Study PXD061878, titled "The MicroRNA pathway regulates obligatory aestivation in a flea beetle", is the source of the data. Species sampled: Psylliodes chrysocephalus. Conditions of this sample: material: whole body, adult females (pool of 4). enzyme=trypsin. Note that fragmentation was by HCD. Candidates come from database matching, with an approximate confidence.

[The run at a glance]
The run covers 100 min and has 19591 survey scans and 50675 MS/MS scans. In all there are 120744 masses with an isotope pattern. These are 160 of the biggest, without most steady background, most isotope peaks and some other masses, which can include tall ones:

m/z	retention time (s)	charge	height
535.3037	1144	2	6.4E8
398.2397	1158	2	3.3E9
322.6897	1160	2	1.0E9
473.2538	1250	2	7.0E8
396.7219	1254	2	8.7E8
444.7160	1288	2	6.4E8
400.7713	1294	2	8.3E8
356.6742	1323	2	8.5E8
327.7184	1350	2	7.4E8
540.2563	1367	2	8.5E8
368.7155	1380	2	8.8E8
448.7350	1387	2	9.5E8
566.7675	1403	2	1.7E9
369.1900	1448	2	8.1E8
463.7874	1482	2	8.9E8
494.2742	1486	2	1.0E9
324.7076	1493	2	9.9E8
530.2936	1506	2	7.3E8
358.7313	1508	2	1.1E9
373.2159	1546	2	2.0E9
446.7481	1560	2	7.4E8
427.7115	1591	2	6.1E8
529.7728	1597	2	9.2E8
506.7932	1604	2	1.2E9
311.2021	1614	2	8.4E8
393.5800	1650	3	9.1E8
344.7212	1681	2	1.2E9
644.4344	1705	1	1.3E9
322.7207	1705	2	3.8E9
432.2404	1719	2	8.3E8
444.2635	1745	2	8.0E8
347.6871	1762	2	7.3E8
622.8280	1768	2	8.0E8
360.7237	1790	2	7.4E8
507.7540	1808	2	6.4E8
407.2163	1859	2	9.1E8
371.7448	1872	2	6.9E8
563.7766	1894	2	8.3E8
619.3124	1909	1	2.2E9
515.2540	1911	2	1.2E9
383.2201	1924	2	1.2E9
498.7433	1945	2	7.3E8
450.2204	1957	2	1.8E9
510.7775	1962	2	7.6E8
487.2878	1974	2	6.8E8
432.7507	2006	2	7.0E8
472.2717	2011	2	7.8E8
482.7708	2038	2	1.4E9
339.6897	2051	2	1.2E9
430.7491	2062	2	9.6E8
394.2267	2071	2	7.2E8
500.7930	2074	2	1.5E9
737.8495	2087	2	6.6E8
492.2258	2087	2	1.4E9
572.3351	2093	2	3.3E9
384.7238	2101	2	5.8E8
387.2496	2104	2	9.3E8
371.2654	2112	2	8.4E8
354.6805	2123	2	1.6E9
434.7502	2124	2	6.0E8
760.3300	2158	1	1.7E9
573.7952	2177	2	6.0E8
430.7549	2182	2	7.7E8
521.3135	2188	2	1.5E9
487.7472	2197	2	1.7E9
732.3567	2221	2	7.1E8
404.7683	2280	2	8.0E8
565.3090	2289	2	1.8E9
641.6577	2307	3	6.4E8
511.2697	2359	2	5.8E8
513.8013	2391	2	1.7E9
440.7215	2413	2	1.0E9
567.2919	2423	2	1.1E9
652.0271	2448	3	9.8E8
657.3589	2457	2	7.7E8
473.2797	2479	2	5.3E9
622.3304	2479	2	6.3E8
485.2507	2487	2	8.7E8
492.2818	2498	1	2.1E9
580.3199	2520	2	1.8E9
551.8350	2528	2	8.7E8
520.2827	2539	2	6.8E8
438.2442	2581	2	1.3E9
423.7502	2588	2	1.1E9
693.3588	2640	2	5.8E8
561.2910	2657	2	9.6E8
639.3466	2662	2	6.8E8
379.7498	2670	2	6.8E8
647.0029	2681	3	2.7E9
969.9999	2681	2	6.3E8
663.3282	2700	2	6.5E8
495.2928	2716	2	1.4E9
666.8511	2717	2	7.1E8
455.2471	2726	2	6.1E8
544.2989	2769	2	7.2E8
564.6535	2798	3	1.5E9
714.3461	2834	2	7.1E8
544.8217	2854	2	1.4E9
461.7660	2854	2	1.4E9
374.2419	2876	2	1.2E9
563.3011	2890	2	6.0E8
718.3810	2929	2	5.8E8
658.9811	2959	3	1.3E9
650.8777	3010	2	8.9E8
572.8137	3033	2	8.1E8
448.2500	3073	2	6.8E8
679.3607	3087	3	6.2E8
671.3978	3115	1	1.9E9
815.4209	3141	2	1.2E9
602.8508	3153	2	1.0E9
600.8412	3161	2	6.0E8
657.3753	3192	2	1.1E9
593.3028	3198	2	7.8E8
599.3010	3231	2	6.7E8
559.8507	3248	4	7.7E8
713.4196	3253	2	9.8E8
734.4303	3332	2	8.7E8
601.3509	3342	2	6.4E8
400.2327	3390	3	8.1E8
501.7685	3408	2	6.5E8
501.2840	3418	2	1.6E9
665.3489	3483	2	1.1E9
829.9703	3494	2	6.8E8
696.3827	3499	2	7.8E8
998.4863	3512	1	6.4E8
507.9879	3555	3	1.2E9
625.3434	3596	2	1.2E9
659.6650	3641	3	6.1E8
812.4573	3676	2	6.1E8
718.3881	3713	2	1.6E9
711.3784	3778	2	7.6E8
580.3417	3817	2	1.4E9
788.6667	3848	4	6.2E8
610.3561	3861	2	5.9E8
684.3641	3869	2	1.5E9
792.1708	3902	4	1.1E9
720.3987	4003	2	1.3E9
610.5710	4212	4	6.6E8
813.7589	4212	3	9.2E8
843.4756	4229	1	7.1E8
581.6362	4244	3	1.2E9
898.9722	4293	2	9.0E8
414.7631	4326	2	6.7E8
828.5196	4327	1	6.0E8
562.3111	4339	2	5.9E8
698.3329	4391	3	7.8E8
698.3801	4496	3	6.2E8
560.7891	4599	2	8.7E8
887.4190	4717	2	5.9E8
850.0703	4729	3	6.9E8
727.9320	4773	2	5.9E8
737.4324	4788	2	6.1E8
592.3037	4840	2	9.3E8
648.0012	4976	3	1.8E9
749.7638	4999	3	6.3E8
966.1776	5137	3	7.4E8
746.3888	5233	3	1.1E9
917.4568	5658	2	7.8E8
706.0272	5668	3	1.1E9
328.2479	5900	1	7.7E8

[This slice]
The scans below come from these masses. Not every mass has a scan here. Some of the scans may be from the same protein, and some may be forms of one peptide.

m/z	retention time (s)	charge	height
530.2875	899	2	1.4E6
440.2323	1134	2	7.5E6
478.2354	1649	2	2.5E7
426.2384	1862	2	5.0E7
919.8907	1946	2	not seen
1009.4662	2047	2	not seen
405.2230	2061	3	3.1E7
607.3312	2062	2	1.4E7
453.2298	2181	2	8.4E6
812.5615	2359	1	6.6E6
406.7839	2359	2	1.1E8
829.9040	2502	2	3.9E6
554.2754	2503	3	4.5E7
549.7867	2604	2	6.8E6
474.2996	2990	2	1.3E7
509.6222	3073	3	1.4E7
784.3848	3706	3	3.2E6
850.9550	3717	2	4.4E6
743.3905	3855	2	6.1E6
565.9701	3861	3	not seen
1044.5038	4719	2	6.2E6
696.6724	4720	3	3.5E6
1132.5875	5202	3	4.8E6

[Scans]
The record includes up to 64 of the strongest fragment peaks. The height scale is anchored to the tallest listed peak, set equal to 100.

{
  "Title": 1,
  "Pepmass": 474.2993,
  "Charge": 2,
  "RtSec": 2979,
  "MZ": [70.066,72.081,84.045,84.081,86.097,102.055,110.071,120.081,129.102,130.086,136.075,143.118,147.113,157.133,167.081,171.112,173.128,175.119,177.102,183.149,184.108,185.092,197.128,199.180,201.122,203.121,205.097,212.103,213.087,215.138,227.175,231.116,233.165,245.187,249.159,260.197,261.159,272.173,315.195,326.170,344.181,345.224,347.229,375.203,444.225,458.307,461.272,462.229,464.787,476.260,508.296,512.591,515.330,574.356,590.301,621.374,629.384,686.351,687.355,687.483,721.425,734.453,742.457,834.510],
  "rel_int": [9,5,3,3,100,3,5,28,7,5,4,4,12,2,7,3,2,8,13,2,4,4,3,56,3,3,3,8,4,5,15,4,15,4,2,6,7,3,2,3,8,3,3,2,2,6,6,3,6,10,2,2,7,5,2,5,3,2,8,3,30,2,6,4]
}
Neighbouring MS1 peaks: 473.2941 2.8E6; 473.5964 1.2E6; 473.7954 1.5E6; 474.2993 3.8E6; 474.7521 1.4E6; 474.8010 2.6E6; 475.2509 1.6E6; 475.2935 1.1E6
First choice: IIFLNSLK
Estimated confidence: almost certain, 99%
From: V-type proton ATPase subunit a (PSYICH_LOCUS10200, A0A9P0GHN4)
Fragment annotation:
m/z 84.081: immonium K-NH3
m/z 86.097: immonium L/I
m/z 120.081: immonium F
m/z 129.102: y1-H2O
m/z 130.086: y1-NH3
m/z 147.113: y1
m/z 173.128: int. SL-CO
m/z 199.180: a2
m/z 201.122: int. SL
m/z 227.175: b2
m/z 233.165: int. IF-CO
m/z 260.197: y2
m/z 261.159: int. IF
m/z 347.229: y3
m/z 375.203: int. FLN
m/z 461.272: y4
m/z 574.356: y5
m/z 721.425: y6
m/z 834.510: y7
Probably mixed in: DPLYIGLR (2+), giving y1 175.119, b2 213.087, b3 326.170, y3 345.224, y4 458.307, y5 621.374, y6 734.453

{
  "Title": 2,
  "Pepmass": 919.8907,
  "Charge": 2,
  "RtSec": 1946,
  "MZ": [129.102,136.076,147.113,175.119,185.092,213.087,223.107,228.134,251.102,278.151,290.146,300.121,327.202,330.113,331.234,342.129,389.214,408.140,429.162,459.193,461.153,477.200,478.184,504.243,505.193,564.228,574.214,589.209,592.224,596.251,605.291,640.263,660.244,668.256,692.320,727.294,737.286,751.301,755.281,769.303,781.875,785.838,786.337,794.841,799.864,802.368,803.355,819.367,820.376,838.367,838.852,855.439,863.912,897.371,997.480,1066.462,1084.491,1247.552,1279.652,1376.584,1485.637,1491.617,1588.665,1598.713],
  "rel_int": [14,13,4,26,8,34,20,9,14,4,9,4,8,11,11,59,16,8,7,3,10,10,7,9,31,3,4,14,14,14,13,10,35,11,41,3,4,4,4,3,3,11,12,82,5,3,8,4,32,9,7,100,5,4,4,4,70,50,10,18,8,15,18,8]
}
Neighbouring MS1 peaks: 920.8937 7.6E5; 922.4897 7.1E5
First choice: YSPDEYYTQSTDVDR
Estimated confidence: almost certain, 99%
From: Acid phosphatase (PSYICH_LOCUS10481, A0A9P0D4T7)
Fragment annotation:
m/z 136.076: immonium Y
m/z 175.119: y1
m/z 185.092: int. SP
m/z 213.087: int. PD
m/z 223.107: a2
m/z 251.102: b2
m/z 290.146: y2
m/z 300.121: int. SPD
m/z 342.129: int. PDE
m/z 389.214: y3
m/z 408.140: int. DEY
m/z 429.162: int. SPDE
m/z 504.243: y4
m/z 505.193: int. PDEY
m/z 564.228: a5
m/z 574.214: b5-H2O
m/z 592.224: b5
m/z 605.291: y5
m/z 668.256: int. PDEYY
m/z 692.320: y6
m/z 727.294: a6
m/z 755.281: b6
m/z 769.303: int. PDEYYT
m/z 785.838: y13-H2O++
m/z 786.337: y13-H2O++ isotope
m/z 794.841: y13++
m/z 802.368: y7-H2O
m/z 803.355: y7-NH3
m/z 820.376: y7
m/z 1084.491: y9
m/z 1247.552: y10
m/z 1376.584: y11
m/z 1491.617: y12
m/z 1588.665: y13

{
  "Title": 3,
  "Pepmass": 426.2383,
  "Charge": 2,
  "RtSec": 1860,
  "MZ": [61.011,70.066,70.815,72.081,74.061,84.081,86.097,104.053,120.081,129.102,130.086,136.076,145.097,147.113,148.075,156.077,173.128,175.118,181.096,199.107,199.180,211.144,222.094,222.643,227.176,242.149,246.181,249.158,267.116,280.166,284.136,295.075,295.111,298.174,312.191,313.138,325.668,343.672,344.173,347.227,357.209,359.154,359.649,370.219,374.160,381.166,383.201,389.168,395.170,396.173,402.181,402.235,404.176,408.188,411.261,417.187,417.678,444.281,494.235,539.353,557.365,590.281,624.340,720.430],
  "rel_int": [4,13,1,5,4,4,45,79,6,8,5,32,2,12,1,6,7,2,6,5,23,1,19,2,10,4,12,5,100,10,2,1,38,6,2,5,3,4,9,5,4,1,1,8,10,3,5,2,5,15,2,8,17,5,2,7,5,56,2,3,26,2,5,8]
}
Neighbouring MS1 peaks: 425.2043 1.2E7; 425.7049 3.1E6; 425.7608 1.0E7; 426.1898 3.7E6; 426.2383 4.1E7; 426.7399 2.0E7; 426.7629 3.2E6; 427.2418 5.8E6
First choice: MYIPTVK
Estimated confidence: almost certain, 99%
From: Acid phosphatase (PSYICH_LOCUS10481, A0A9P0D4T7)
Fragment annotation:
m/z 70.066: immonium P
m/z 72.081: immonium V
m/z 74.061: immonium T
m/z 84.081: immonium K-NH3
m/z 86.097: immonium L/I
m/z 104.053: immonium M
m/z 129.102: y1-H2O
m/z 130.086: y1-NH3
m/z 136.076: immonium Y
m/z 147.113: y1
m/z 181.096: int. PT-H2O
m/z 199.107: int. PT
m/z 211.144: int. IP
m/z 222.643: y4++
m/z 246.181: y2
m/z 267.116: a2
m/z 280.166: int. PTV-H2O
m/z 295.111: b2
m/z 298.174: int. PTV
m/z 312.191: int. IPT
m/z 347.227: y3
m/z 411.261: int. IPTV
m/z 444.281: y4
m/z 539.353: y5-H2O
m/z 557.365: y5
m/z 720.430: y6

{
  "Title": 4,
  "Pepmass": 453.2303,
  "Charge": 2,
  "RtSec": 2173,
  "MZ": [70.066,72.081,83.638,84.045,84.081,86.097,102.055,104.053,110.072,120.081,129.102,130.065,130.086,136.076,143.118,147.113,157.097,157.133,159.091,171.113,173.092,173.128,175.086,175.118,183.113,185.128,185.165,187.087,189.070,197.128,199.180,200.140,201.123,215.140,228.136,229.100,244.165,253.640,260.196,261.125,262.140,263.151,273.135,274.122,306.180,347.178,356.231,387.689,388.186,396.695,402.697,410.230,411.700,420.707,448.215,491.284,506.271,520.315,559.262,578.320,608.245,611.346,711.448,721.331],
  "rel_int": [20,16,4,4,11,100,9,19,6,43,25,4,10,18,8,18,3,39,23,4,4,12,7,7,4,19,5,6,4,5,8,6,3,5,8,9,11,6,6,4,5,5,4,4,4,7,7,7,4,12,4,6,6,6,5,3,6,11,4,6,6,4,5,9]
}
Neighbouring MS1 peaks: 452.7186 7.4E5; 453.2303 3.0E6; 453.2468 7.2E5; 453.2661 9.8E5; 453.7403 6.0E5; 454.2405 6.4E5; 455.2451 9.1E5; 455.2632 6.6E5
First choice: ALLC[+57.0215]WDK
Estimated confidence: highly likely, 90%
From: Transporter (PSYICH_LOCUS4591, A0A9P0CQH8)
Fragment annotation:
m/z 84.081: immonium K-NH3
m/z 86.097: immonium L/I
m/z 129.102: y1-H2O
m/z 130.086: y1-NH3
m/z 147.113: y1
m/z 157.133: a2
m/z 159.091: immonium W
m/z 185.128: b2
m/z 262.140: y2
m/z 448.215: y3
m/z 608.245: y4
m/z 721.331: y5

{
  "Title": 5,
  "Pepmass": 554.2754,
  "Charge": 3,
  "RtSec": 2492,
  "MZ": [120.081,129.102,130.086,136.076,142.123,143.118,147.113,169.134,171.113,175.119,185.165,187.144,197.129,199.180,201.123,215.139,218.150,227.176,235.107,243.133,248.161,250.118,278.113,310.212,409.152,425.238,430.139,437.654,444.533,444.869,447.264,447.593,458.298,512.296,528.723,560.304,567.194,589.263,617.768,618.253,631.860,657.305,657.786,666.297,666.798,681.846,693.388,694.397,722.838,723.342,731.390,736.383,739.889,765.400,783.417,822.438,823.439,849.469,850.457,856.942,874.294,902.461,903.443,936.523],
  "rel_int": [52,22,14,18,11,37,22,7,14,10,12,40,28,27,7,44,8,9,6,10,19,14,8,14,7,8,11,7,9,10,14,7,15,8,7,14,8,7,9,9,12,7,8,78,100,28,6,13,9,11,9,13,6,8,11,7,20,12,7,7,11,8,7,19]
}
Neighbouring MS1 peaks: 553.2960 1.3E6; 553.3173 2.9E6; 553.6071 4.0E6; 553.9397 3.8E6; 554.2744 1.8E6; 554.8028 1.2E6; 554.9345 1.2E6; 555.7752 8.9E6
First choice: LTIPGC[+57.0215]DHFC[+57.0215]PLTK as its M+2 isotope
Estimated confidence: almost certain, 99%
From: Acid phosphatase (PSYICH_LOCUS10481, A0A9P0D4T7)
Fragment annotation:
m/z 120.081: immonium F
m/z 129.102: y1-H2O
m/z 130.086: y1-NH3
m/z 147.113: y1
m/z 187.144: a2
m/z 197.129: b2-H2O
m/z 215.139: b2
m/z 248.161: y2
m/z 310.212: b3-H2O
m/z 430.139: int. PGC[+57.0215]D
m/z 444.533: y11+++
m/z 444.869: y11+++ isotope
m/z 458.298: y4
m/z 567.194: int. PGC[+57.0215]DH
m/z 589.263: y9++
m/z 617.768: y10++
m/z 657.786: y11-NH3++
m/z 666.297: y11++
m/z 666.798: y11++ isotope
m/z 722.838: y12++
m/z 723.342: y12++ isotope
m/z 765.400: y6
m/z 902.461: y7

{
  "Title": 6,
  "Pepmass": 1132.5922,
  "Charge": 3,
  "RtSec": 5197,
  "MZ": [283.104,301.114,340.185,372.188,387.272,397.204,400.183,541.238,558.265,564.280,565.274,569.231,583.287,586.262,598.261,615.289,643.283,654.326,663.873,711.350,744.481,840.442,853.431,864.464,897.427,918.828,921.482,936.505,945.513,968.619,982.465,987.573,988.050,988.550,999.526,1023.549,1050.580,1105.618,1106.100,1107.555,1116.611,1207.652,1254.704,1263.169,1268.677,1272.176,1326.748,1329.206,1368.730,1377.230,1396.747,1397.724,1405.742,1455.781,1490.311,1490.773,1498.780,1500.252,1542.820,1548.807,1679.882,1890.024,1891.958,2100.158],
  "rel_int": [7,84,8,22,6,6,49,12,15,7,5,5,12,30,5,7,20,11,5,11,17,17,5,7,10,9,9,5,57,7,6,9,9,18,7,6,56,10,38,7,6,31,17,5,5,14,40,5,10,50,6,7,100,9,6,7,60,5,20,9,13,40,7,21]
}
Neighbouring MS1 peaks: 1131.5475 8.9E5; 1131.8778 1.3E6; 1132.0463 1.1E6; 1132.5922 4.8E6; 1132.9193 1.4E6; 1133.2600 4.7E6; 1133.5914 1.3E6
First choice: GDQVWGPLEWQPIPIHSEPLEQDMLLLVR
Estimated confidence: almost certain, 99%
From: Acid phosphatase (PSYICH_LOCUS10481, A0A9P0D4T7)
Fragment annotation:
m/z 283.104: b3-H2O
m/z 301.114: b3
m/z 340.185: int. PLE
m/z 372.188: a4
m/z 387.272: y3
m/z 400.183: b4
m/z 541.238: int. EWQP
m/z 558.265: a5
m/z 564.280: int. PIHSE
m/z 569.231: b5-NH3
m/z 586.262: b5
m/z 615.289: a6
m/z 643.283: b6
m/z 654.326: int. PLEWQ
m/z 663.873: y11++
m/z 744.481: y6
m/z 840.442: y14++
m/z 853.431: b8
m/z 936.505: y16-H2O++
m/z 945.513: y16++
m/z 982.465: b9
m/z 987.573: y8
m/z 1050.580: y18++
m/z 1106.100: y19-NH3++
m/z 1116.611: y9
m/z 1207.652: y20++
m/z 1263.169: y21-H2O++
m/z 1272.176: y21++
m/z 1326.748: y11
m/z 1368.730: y23-NH3++
m/z 1377.230: y23++
m/z 1396.747: y24-H2O++
m/z 1405.742: y24++
m/z 1455.781: y12
m/z 1498.780: y25++
m/z 1542.820: y13
m/z 1679.882: y14
m/z 1890.024: y16
m/z 2100.158: y18

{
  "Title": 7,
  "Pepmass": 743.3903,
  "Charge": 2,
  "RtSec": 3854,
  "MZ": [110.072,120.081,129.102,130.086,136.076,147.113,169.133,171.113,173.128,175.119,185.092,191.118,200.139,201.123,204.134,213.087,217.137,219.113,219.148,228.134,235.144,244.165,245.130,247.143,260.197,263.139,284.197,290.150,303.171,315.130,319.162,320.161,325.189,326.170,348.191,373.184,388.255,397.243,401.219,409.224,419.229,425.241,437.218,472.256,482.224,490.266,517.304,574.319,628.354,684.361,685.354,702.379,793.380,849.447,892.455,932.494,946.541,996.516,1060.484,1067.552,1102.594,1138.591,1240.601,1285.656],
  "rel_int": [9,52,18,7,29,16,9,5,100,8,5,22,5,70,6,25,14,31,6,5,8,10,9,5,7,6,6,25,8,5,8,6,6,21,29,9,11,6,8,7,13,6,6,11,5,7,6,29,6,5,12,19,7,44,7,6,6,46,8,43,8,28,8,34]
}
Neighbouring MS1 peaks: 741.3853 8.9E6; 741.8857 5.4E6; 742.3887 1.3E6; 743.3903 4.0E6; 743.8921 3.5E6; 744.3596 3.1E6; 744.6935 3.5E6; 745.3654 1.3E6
First choice: TVFAAFFQGEQLK
Estimated confidence: almost certain, 99%
From: V-type proton ATPase subunit a (PSYICH_LOCUS10200, A0A9P0GHN4)
Fragment annotation:
m/z 120.081: immonium F
m/z 129.102: y1-H2O
m/z 130.086: y1-NH3
m/z 147.113: y1
m/z 173.128: a2
m/z 191.118: int. FA-CO
m/z 201.123: b2
m/z 219.113: int. FA
m/z 219.148: int. VF-CO
m/z 247.143: int. VF
m/z 260.197: y2
m/z 290.150: int. FAA
m/z 315.130: int. QGE
m/z 348.191: b3
m/z 388.255: y3
m/z 401.219: b4-H2O
m/z 419.229: b4
m/z 437.218: int. FAAF
m/z 472.256: b5-H2O
m/z 490.266: b5
m/z 574.319: y5
m/z 684.361: y6-H2O
m/z 685.354: y6-NH3
m/z 702.379: y6
m/z 849.447: y7
m/z 996.516: y8
m/z 1067.552: y9
m/z 1138.591: y10
m/z 1285.656: y11

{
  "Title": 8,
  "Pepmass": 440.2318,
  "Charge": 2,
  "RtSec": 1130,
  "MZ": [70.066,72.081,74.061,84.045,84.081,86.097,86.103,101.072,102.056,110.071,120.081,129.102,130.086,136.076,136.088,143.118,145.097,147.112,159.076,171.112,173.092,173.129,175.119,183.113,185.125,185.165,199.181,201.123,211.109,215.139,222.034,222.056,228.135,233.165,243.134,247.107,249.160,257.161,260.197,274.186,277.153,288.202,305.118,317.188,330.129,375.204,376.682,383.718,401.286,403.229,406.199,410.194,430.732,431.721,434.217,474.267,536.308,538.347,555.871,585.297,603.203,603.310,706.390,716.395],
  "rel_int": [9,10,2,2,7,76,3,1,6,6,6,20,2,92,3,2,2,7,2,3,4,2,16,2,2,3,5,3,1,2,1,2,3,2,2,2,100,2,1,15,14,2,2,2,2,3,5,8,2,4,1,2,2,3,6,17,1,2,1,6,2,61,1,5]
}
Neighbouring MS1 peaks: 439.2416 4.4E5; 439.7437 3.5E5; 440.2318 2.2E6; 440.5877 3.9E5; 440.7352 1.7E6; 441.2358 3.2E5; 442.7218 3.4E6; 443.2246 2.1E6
First choice: YIEAEVR
Estimated confidence: almost certain, 99%
From: V-type proton ATPase subunit a (PSYICH_LOCUS10200, A0A9P0GHN4)
Fragment annotation:
m/z 72.081: immonium V
m/z 84.045: immonium E-H2O
m/z 86.097: immonium L/I
m/z 102.056: immonium E
m/z 136.076: immonium Y
m/z 175.119: y1
m/z 215.139: int. IE-CO
m/z 243.134: int. IE
m/z 249.160: a2
m/z 257.161: y2-NH3
m/z 274.186: y2
m/z 277.153: b2
m/z 330.129: int. EAE
m/z 403.229: y3
m/z 406.199: b3
m/z 431.721: parent-NH3++
m/z 474.267: y4
m/z 585.297: y5-H2O
m/z 603.310: y5
m/z 716.395: y6

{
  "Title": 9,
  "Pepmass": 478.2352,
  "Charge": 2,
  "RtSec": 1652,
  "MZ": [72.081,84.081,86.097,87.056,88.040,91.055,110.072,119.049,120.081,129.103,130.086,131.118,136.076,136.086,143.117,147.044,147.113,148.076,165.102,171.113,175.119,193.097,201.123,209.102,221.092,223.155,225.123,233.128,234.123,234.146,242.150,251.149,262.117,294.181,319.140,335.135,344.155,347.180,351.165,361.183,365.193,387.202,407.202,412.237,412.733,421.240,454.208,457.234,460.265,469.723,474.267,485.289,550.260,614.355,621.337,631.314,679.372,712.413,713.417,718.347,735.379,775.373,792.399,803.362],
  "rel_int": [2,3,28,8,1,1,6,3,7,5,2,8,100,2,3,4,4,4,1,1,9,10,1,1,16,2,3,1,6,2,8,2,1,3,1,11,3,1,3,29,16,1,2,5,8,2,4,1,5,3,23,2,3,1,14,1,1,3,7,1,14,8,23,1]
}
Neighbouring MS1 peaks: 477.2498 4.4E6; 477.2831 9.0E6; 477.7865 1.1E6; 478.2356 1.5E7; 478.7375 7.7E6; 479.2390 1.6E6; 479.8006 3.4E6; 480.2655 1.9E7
First choice: YGNFLGER
Estimated confidence: almost certain, 99%
From: Acid phosphatase (PSYICH_LOCUS10481, A0A9P0D4T7)
Fragment annotation:
m/z 86.097: immonium L/I
m/z 87.056: immonium N
m/z 120.081: immonium F
m/z 136.076: immonium Y
m/z 143.117: int. LG-CO
m/z 171.113: int. LG
m/z 175.119: y1
m/z 193.097: a2
m/z 221.092: b2
m/z 234.123: int. NF-CO
m/z 262.117: int. NF
m/z 319.140: int. GNF
m/z 335.135: b3
m/z 344.155: y3-NH3
m/z 361.183: y3
m/z 469.723: parent-NH3++
m/z 474.267: y4
m/z 621.337: y5
m/z 718.347: y6-NH3
m/z 735.379: y6
m/z 775.373: y7-NH3
m/z 792.399: y7

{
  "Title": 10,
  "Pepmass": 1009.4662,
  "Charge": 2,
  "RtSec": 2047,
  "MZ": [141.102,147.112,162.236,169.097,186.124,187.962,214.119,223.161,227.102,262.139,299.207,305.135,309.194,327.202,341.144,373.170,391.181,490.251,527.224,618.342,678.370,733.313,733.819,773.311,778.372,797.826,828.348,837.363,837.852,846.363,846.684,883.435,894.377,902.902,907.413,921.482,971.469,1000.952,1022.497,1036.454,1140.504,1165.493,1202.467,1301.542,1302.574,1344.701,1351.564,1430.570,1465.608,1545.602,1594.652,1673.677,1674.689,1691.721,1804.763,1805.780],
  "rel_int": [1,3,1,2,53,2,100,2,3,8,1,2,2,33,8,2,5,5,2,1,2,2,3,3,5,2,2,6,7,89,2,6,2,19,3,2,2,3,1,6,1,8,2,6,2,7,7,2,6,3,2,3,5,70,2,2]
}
First choice: NVIPENWEEEC[+57.0215]KVEDK
Estimated confidence: almost certain, 99%
From: Acid phosphatase (PSYICH_LOCUS10481, A0A9P0D4T7)
Fragment annotation:
m/z 147.112: y1
m/z 186.124: a2
m/z 214.119: b2
m/z 227.102: int. PE
m/z 262.139: y2
m/z 299.207: a3
m/z 309.194: b3-H2O
m/z 327.202: b3
m/z 341.144: int. PEN
m/z 373.170: y3-H2O
m/z 391.181: y3
m/z 490.251: y4
m/z 527.224: int. PENW
m/z 618.342: y5
m/z 733.313: y11++
m/z 733.819: y11++ isotope
m/z 778.372: y6
m/z 797.826: y12++
m/z 837.363: y13-H2O++
m/z 837.852: y13-NH3++
m/z 846.363: y13++
m/z 894.377: y14-NH3++
m/z 902.902: y14++
m/z 907.413: y7
m/z 1000.952: parent-NH3++
m/z 1036.454: y8
m/z 1165.493: y9
m/z 1351.564: y10
m/z 1465.608: y11
m/z 1594.652: y12
m/z 1674.689: y13-NH3
m/z 1691.721: y13

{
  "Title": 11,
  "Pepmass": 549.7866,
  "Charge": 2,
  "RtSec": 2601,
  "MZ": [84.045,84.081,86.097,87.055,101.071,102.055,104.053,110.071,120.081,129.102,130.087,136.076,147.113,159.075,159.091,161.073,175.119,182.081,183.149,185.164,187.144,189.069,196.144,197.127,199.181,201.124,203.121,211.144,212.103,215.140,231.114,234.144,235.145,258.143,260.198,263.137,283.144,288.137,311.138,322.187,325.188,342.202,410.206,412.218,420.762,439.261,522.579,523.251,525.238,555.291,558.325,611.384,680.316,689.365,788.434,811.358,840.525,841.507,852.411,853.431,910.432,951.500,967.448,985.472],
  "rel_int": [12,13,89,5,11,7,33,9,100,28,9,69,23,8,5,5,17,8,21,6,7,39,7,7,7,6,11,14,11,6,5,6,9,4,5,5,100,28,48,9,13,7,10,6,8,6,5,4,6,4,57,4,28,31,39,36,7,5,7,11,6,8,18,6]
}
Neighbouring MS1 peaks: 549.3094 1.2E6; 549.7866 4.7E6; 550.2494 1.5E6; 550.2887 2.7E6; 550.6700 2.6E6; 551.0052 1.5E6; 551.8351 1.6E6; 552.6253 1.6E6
First choice: FYVMPNLSK
Estimated confidence: almost certain, 99%
From: Transporter (PSYICH_LOCUS4591, A0A9P0CQH8)
Fragment annotation:
m/z 84.081: immonium K-NH3
m/z 86.097: immonium L/I
m/z 87.055: immonium N
m/z 104.053: immonium M
m/z 120.081: immonium F
m/z 129.102: y1-H2O
m/z 130.087: y1-NH3
m/z 136.076: immonium Y
m/z 147.113: y1
m/z 201.124: int. LS
m/z 203.121: int. VM-CO
m/z 212.103: int. PN
m/z 231.114: int. VM
m/z 234.144: y2
m/z 235.145: int. YV-CO
m/z 263.137: int. YV
m/z 283.144: a2
m/z 311.138: b2
m/z 325.188: int. PNL
m/z 410.206: b3
m/z 412.218: int. PNLS
m/z 558.325: y5
m/z 689.365: y6
m/z 788.434: y7
m/z 951.500: y8

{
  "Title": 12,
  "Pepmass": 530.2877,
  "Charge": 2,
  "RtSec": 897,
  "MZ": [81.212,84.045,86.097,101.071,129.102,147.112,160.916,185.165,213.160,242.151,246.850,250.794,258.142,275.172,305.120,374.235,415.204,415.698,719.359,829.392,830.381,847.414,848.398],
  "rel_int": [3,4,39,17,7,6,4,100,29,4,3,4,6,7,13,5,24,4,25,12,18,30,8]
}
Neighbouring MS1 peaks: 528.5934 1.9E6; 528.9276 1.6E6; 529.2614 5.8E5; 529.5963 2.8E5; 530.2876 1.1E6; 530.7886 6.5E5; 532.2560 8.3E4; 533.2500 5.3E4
First choice: VIQSEEVQK
Estimated confidence: highly likely, 90%
From: Acid phosphatase (PSYICH_LOCUS10481, A0A9P0D4T7)
Fragment annotation:
m/z 84.045: immonium E-H2O
m/z 86.097: immonium L/I
m/z 101.071: immonium Q
m/z 129.102: y1-H2O
m/z 147.112: y1
m/z 185.165: a2
m/z 213.160: b2
m/z 242.151: int. IQ
m/z 258.142: y2-NH3
m/z 275.172: y2
m/z 374.235: y3
m/z 415.204: y7-H2O++
m/z 415.698: y7-NH3++
m/z 719.359: y6
m/z 829.392: y7-H2O
m/z 830.381: y7-NH3
m/z 847.414: y7

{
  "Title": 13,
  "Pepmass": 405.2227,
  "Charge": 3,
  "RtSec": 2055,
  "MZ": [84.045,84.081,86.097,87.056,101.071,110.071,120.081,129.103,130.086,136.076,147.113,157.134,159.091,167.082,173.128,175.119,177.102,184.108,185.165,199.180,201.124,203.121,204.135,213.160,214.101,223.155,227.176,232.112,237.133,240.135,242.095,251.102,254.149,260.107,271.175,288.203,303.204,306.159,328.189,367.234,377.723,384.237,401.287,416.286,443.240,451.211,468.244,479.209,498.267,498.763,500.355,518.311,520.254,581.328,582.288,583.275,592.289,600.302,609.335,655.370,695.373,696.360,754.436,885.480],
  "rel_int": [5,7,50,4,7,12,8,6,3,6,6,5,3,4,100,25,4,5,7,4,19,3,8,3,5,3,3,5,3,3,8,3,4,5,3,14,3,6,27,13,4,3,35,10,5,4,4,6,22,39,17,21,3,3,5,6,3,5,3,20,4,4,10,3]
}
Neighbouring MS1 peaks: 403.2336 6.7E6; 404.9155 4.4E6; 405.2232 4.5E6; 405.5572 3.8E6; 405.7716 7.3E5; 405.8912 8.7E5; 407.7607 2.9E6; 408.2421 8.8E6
First choice: SLQMVHIVMR
Estimated confidence: almost certain, 99%
From: Acid phosphatase (PSYICH_LOCUS10481, A0A9P0D4T7)
Fragment annotation:
m/z 84.045: immonium Q-NH3
m/z 86.097: immonium L/I
m/z 101.071: immonium Q
m/z 110.071: immonium H
m/z 173.128: a2
m/z 175.119: y1
m/z 185.165: int. IV-CO
m/z 201.124: b2
m/z 213.160: int. IV
m/z 232.112: int. QM-CO
m/z 237.133: int. VH
m/z 260.107: int. QM
m/z 306.159: y2
m/z 328.189: y5++
m/z 377.723: y6++
m/z 443.240: y7++
m/z 498.763: y8-NH3++
m/z 518.311: y4
m/z 655.370: y5
m/z 754.436: y6
m/z 885.480: y7

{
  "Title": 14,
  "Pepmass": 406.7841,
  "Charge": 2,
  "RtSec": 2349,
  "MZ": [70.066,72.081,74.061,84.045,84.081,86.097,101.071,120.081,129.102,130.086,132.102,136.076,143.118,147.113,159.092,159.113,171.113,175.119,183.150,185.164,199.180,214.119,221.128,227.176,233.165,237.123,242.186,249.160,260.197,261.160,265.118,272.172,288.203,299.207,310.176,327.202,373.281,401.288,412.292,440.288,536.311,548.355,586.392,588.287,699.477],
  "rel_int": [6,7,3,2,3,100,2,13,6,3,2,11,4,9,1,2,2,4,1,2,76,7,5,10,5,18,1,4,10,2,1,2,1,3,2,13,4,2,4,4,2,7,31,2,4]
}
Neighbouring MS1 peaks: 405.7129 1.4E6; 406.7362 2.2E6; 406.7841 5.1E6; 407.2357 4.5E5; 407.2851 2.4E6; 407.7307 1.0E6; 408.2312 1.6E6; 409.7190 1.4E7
First choice: LIGGVLLK
Estimated confidence: almost certain, 98%
From: Acid phosphatase (PSYICH_LOCUS10481, A0A9P0D4T7)
Fragment annotation:
m/z 72.081: immonium V
m/z 84.081: immonium K-NH3
m/z 86.097: immonium L/I
m/z 129.102: y1-H2O
m/z 130.086: y1-NH3
m/z 143.118: int. IG-CO
m/z 147.113: y1
m/z 171.113: int. IG
m/z 199.180: a2
m/z 214.119: int. GGV
m/z 227.176: b2
m/z 242.186: y2-H2O
m/z 260.197: y2
m/z 327.202: int. IGGV
m/z 373.281: y3
m/z 412.292: a5
m/z 440.288: b5
m/z 586.392: y6
m/z 699.477: y7

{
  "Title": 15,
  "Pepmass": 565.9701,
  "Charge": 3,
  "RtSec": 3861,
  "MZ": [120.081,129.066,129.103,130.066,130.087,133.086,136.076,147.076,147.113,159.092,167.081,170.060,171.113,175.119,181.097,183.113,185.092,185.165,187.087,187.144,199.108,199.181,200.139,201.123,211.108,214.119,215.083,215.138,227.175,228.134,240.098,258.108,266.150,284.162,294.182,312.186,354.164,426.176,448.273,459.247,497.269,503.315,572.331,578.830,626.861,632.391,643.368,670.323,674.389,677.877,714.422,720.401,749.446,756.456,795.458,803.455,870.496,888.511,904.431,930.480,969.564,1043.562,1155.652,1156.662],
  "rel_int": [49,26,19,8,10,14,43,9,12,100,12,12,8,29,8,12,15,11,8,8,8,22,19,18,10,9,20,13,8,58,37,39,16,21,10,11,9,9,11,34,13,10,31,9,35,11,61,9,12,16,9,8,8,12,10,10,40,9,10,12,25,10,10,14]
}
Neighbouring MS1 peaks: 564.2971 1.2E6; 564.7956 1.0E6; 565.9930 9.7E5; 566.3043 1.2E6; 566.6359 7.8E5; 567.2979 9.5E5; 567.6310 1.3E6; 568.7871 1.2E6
First choice: EQWPSVVNIAIFHR
Estimated confidence: almost certain, 99%
From: Molybdopterin synthase catalytic subunit (Mocs2, A0A9P0CSS0)
Fragment annotation:
m/z 120.081: immonium F
m/z 159.092: immonium W
m/z 167.081: int. PS-H2O
m/z 175.119: y1
m/z 185.092: int. PS
m/z 200.139: int. NI-CO
m/z 214.119: int. VN
m/z 228.134: int. NI
m/z 240.098: b2-H2O
m/z 258.108: b2
m/z 266.150: int. PSV-H2O
m/z 284.162: int. PSV
m/z 426.176: b3-H2O
m/z 459.247: y3
m/z 497.269: int. PSVVN
m/z 572.331: y4
m/z 626.861: y11++
m/z 643.368: y5
m/z 756.456: y6
m/z 870.496: y7
m/z 969.564: y8

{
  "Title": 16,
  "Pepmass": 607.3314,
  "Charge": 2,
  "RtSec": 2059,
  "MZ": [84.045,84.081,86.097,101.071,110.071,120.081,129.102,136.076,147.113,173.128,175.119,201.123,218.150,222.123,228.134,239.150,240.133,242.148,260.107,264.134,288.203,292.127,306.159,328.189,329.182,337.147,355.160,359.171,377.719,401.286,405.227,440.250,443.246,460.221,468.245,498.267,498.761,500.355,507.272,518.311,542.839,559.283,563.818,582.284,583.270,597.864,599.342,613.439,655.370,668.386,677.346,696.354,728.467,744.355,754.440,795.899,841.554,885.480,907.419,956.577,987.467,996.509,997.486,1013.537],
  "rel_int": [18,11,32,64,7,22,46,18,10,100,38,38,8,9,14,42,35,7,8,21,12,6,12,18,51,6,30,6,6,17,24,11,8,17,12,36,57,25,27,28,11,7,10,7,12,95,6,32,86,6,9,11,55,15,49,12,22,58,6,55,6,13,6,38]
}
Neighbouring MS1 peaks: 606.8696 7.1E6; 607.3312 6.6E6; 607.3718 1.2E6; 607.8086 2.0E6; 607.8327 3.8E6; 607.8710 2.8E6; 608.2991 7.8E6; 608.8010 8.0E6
Same neutral mass as scan 13, in a different charge state and at about the same time. Shared peaks include that scan's y2, y4, y5, y5++, y6, y6++, y7 and y7++.
First choice: SLQMVHIVMR
Estimated confidence: almost certain, 99%
From: Acid phosphatase (PSYICH_LOCUS10481, A0A9P0D4T7)
Fragment annotation:
m/z 84.045: immonium Q-NH3
m/z 86.097: immonium L/I
m/z 101.071: immonium Q
m/z 110.071: immonium H
m/z 173.128: a2
m/z 175.119: y1
m/z 201.123: b2
m/z 242.148: int. LQ
m/z 260.107: int. QM
m/z 306.159: y2
m/z 328.189: y5++
m/z 329.182: b3
m/z 359.171: int. QMV
m/z 377.719: y6++
m/z 405.227: y3
m/z 443.246: y7++
m/z 460.221: b4
m/z 498.761: y8-NH3++
m/z 507.272: y8++
m/z 518.311: y4
m/z 563.818: y9++
m/z 655.370: y5
m/z 696.354: b6
m/z 754.440: y6
m/z 885.480: y7
m/z 996.509: y8-NH3
m/z 1013.537: y8
Probably mixed in: QKDIDIVIIR (2+), giving y2 288.203, y3 401.286, y4 500.355, y5 613.439, y6 728.467, y7 841.554, y8 956.577

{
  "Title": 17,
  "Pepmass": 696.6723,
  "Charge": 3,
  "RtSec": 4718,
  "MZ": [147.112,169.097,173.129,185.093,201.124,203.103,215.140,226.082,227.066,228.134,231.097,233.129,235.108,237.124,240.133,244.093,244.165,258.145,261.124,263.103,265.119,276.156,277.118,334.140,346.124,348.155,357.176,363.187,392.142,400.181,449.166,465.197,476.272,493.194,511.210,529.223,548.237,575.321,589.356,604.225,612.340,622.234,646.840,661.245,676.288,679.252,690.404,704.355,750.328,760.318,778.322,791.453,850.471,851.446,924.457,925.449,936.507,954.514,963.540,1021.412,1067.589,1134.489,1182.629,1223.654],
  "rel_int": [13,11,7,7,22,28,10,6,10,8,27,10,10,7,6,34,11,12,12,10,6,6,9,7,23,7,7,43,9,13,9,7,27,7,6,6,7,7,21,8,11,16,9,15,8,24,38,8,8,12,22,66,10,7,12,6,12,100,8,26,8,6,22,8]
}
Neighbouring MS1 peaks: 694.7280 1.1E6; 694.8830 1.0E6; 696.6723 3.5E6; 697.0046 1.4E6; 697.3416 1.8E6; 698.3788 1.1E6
First choice: TEDFEGVQDIYTTLLSEK
Estimated confidence: almost certain, 99%
From: Acid phosphatase (PSYICH_LOCUS10481, A0A9P0D4T7)
Fragment annotation:
m/z 147.112: y1
m/z 173.129: int. LS-CO
m/z 201.124: int. LS
m/z 203.103: a2
m/z 215.140: int. TL
m/z 228.134: int. VQ
m/z 231.097: b2
m/z 235.108: int. DF-CO
m/z 237.124: int. YT-CO
m/z 244.093: int. QD
m/z 258.145: y2-H2O
m/z 263.103: int. DF
m/z 265.119: int. YT
m/z 276.156: y2
m/z 277.118: int. FE
m/z 334.140: int. FEG
m/z 346.124: b3
m/z 357.176: int. QDI
m/z 363.187: y3
m/z 400.181: int. GVQD
m/z 449.166: int. DFEG
m/z 465.197: a4
m/z 476.272: y4
m/z 493.194: b4
m/z 589.356: y5
m/z 604.225: b5-H2O
m/z 622.234: b5
m/z 646.840: y11-H2O++
m/z 661.245: b6-H2O
m/z 679.252: b6
m/z 690.404: y6
m/z 750.328: a7
m/z 760.318: b7-H2O
m/z 778.322: b7
m/z 791.453: y7
m/z 936.507: y8-H2O
m/z 954.514: y8
m/z 1021.412: b9
m/z 1067.589: y9
m/z 1134.489: b10
m/z 1182.629: y10

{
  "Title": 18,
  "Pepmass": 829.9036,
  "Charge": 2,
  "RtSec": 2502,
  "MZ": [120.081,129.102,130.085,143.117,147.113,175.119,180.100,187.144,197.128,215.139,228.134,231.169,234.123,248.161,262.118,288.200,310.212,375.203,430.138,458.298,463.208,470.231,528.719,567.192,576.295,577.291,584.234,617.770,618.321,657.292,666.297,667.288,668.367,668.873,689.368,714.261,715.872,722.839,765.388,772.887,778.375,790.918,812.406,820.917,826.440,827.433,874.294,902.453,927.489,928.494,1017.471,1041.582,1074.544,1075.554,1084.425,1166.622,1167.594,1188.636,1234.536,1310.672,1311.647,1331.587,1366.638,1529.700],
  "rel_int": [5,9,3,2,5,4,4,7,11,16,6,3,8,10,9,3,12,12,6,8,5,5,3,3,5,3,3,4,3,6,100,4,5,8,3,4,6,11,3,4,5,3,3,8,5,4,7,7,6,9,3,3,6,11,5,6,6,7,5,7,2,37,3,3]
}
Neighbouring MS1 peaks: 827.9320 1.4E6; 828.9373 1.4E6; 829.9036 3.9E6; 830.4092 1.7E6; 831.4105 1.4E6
First choice: LTIPGC[+57.0215]DHFC[+57.0215]PLTK
Estimated confidence: almost certain, 99%
From: Acid phosphatase (PSYICH_LOCUS10481, A0A9P0D4T7)
Fragment annotation:
m/z 120.081: immonium F
m/z 129.102: y1-H2O
m/z 130.085: y1-NH3
m/z 147.113: y1
m/z 187.144: a2
m/z 197.128: b2-H2O
m/z 215.139: b2
m/z 248.161: y2
m/z 310.212: b3-H2O
m/z 430.138: int. PGC[+57.0215]D
m/z 458.298: y4
m/z 617.770: y10++
m/z 657.292: y11-H2O++
m/z 666.297: y11++
m/z 714.261: int. PGC[+57.0215]DHF
m/z 722.839: y12++
m/z 902.453: y7
m/z 1234.536: y10
m/z 1331.587: y11

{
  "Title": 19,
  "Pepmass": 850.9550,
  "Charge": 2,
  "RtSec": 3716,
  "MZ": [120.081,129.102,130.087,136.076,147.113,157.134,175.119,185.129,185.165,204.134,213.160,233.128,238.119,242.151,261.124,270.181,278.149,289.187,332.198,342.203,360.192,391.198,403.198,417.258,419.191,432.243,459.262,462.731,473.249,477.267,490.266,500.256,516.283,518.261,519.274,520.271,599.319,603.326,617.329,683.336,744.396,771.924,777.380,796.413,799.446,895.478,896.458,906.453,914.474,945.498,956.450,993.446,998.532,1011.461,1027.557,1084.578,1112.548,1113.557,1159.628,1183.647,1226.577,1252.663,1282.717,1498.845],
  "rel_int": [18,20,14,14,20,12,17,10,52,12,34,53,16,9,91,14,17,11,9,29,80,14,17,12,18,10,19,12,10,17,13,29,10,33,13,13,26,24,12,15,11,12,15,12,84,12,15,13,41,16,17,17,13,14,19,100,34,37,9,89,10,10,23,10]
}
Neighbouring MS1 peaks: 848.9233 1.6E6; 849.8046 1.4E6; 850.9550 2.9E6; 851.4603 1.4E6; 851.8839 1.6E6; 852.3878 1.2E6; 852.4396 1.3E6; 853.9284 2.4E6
First choice: GTPYVVGIDPVWQAAK
Estimated confidence: almost certain, 99%
From: V-type proton ATPase subunit a (PSYICH_LOCUS10200, A0A9P0GHN4)
Fragment annotation:
m/z 129.102: y1-H2O
m/z 130.087: y1-NH3
m/z 136.076: immonium Y
m/z 147.113: y1
m/z 238.119: b3-H2O
m/z 270.181: int. VGI
m/z 289.187: y3
m/z 360.192: int. PYV
m/z 391.198: a4
m/z 419.191: b4
m/z 459.262: int. PYVV
m/z 490.266: a5
m/z 500.256: b5-H2O
m/z 516.283: int. PYVVG
m/z 518.261: b5
m/z 599.319: b6-H2O
m/z 603.326: y5
m/z 617.329: b6
m/z 771.924: y14++
m/z 799.446: y7
m/z 896.458: y8-H2O
m/z 914.474: y8
m/z 1027.557: y9
m/z 1084.578: y10
m/z 1183.647: y11
m/z 1282.717: y12

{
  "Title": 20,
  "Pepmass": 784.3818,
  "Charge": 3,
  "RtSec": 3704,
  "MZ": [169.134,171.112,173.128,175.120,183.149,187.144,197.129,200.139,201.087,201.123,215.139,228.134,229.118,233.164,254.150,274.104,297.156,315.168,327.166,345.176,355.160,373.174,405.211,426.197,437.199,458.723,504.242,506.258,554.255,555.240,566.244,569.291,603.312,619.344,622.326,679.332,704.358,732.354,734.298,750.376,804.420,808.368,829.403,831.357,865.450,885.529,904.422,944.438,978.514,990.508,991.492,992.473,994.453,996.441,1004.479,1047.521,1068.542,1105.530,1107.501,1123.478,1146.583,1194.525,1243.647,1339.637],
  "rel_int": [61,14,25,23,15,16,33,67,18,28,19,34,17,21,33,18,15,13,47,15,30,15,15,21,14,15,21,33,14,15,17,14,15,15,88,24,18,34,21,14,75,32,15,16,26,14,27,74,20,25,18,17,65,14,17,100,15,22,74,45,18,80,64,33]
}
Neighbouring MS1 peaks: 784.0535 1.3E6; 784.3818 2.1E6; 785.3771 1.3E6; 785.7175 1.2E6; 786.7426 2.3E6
First choice: DPYKDDPLYPVGWGQLTNSGK as its M+1 isotope
Estimated confidence: almost certain, 99%
From: Acid phosphatase (PSYICH_LOCUS10481, A0A9P0D4T7)
Fragment annotation:
m/z 254.150: int. PVG
m/z 405.211: y4
m/z 504.242: b4
m/z 506.258: y5
m/z 554.255: b9++
m/z 619.344: y6
m/z 622.326: y12++
m/z 734.298: b6
m/z 804.420: y8
m/z 831.357: b7
m/z 944.438: b8
m/z 990.508: y9
m/z 1047.521: y10
m/z 1107.501: b9
m/z 1146.583: y11
m/z 1243.647: y12

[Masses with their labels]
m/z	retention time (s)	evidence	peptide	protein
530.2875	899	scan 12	VIQSEEVQK	Acid phosphatase (A0A9P0D4T7)
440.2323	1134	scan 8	YIEAEVR	V-type proton ATPase subunit a (A0A9P0GHN4)
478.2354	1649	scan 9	YGNFLGER	Acid phosphatase (A0A9P0D4T7)
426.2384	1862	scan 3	MYIPTVK	Acid phosphatase (A0A9P0D4T7)
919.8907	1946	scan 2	YSPDEYYTQSTDVDR	Acid phosphatase (A0A9P0D4T7)
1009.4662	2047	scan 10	NVIPENWEEEC[+57.0215]KVEDK	Acid phosphatase (A0A9P0D4T7)
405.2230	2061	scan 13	SLQMVHIVMR	Acid phosphatase (A0A9P0D4T7)
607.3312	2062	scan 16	SLQMVHIVMR	Acid phosphatase (A0A9P0D4T7)
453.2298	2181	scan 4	ALLC[+57.0215]WDK	Transporter (A0A9P0CQH8)
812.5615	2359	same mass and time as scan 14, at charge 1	LIGGVLLK	Acid phosphatase (A0A9P0D4T7)
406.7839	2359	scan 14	LIGGVLLK	Acid phosphatase (A0A9P0D4T7)
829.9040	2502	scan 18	LTIPGC[+57.0215]DHFC[+57.0215]PLTK	Acid phosphatase (A0A9P0D4T7)
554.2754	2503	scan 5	LTIPGC[+57.0215]DHFC[+57.0215]PLTK as its M+2 isotope	Acid phosphatase (A0A9P0D4T7)
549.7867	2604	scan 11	FYVMPNLSK	Transporter (A0A9P0CQH8)
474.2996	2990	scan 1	IIFLNSLK	V-type proton ATPase subunit a (A0A9P0GHN4)
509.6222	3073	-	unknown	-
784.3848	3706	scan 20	DPYKDDPLYPVGWGQLTNSGK as its M+1 isotope	Acid phosphatase (A0A9P0D4T7)
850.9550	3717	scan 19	GTPYVVGIDPVWQAAK	V-type proton ATPase subunit a (A0A9P0GHN4)
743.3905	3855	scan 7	TVFAAFFQGEQLK	V-type proton ATPase subunit a (A0A9P0GHN4)
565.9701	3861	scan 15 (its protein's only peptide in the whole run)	EQWPSVVNIAIFHR	Mocs2 (rests on one peptide)
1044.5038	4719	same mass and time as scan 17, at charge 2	TEDFEGVQDIYTTLLSEK	Acid phosphatase (A0A9P0D4T7)
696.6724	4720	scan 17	TEDFEGVQDIYTTLLSEK	Acid phosphatase (A0A9P0D4T7)
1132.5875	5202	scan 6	GDQVWGPLEWQPIPIHSEPLEQDMLLLVR	Acid phosphatase (A0A9P0D4T7)

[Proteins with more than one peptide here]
- Scans 1, 7, 8 and 19: 4 peptides of V-type proton ATPase subunit a (PSYICH_LOCUS10200, A0A9P0GHN4). These scans cover residues 67-73, 220-232, 507-522 and 525-532 of its 857 residues.
- Scans 2, 3, 5, 6, 9, 10, 12, 13, 14, 16, 17, 18 and 20: 11 peptides of Acid phosphatase (PSYICH_LOCUS10481, A0A9P0D4T7). These scans cover residues 37-46, 59-79, 93-115, 132-160, 173-181, 201-218, 236-242, 256-263, 342-355 and 362-377 of its 387 residues.
- Scans 4 and 11: 2 peptides of Transporter (PSYICH_LOCUS4591, A0A9P0CQH8). These scans cover residues 190-196 and 304-312 of its 628 residues.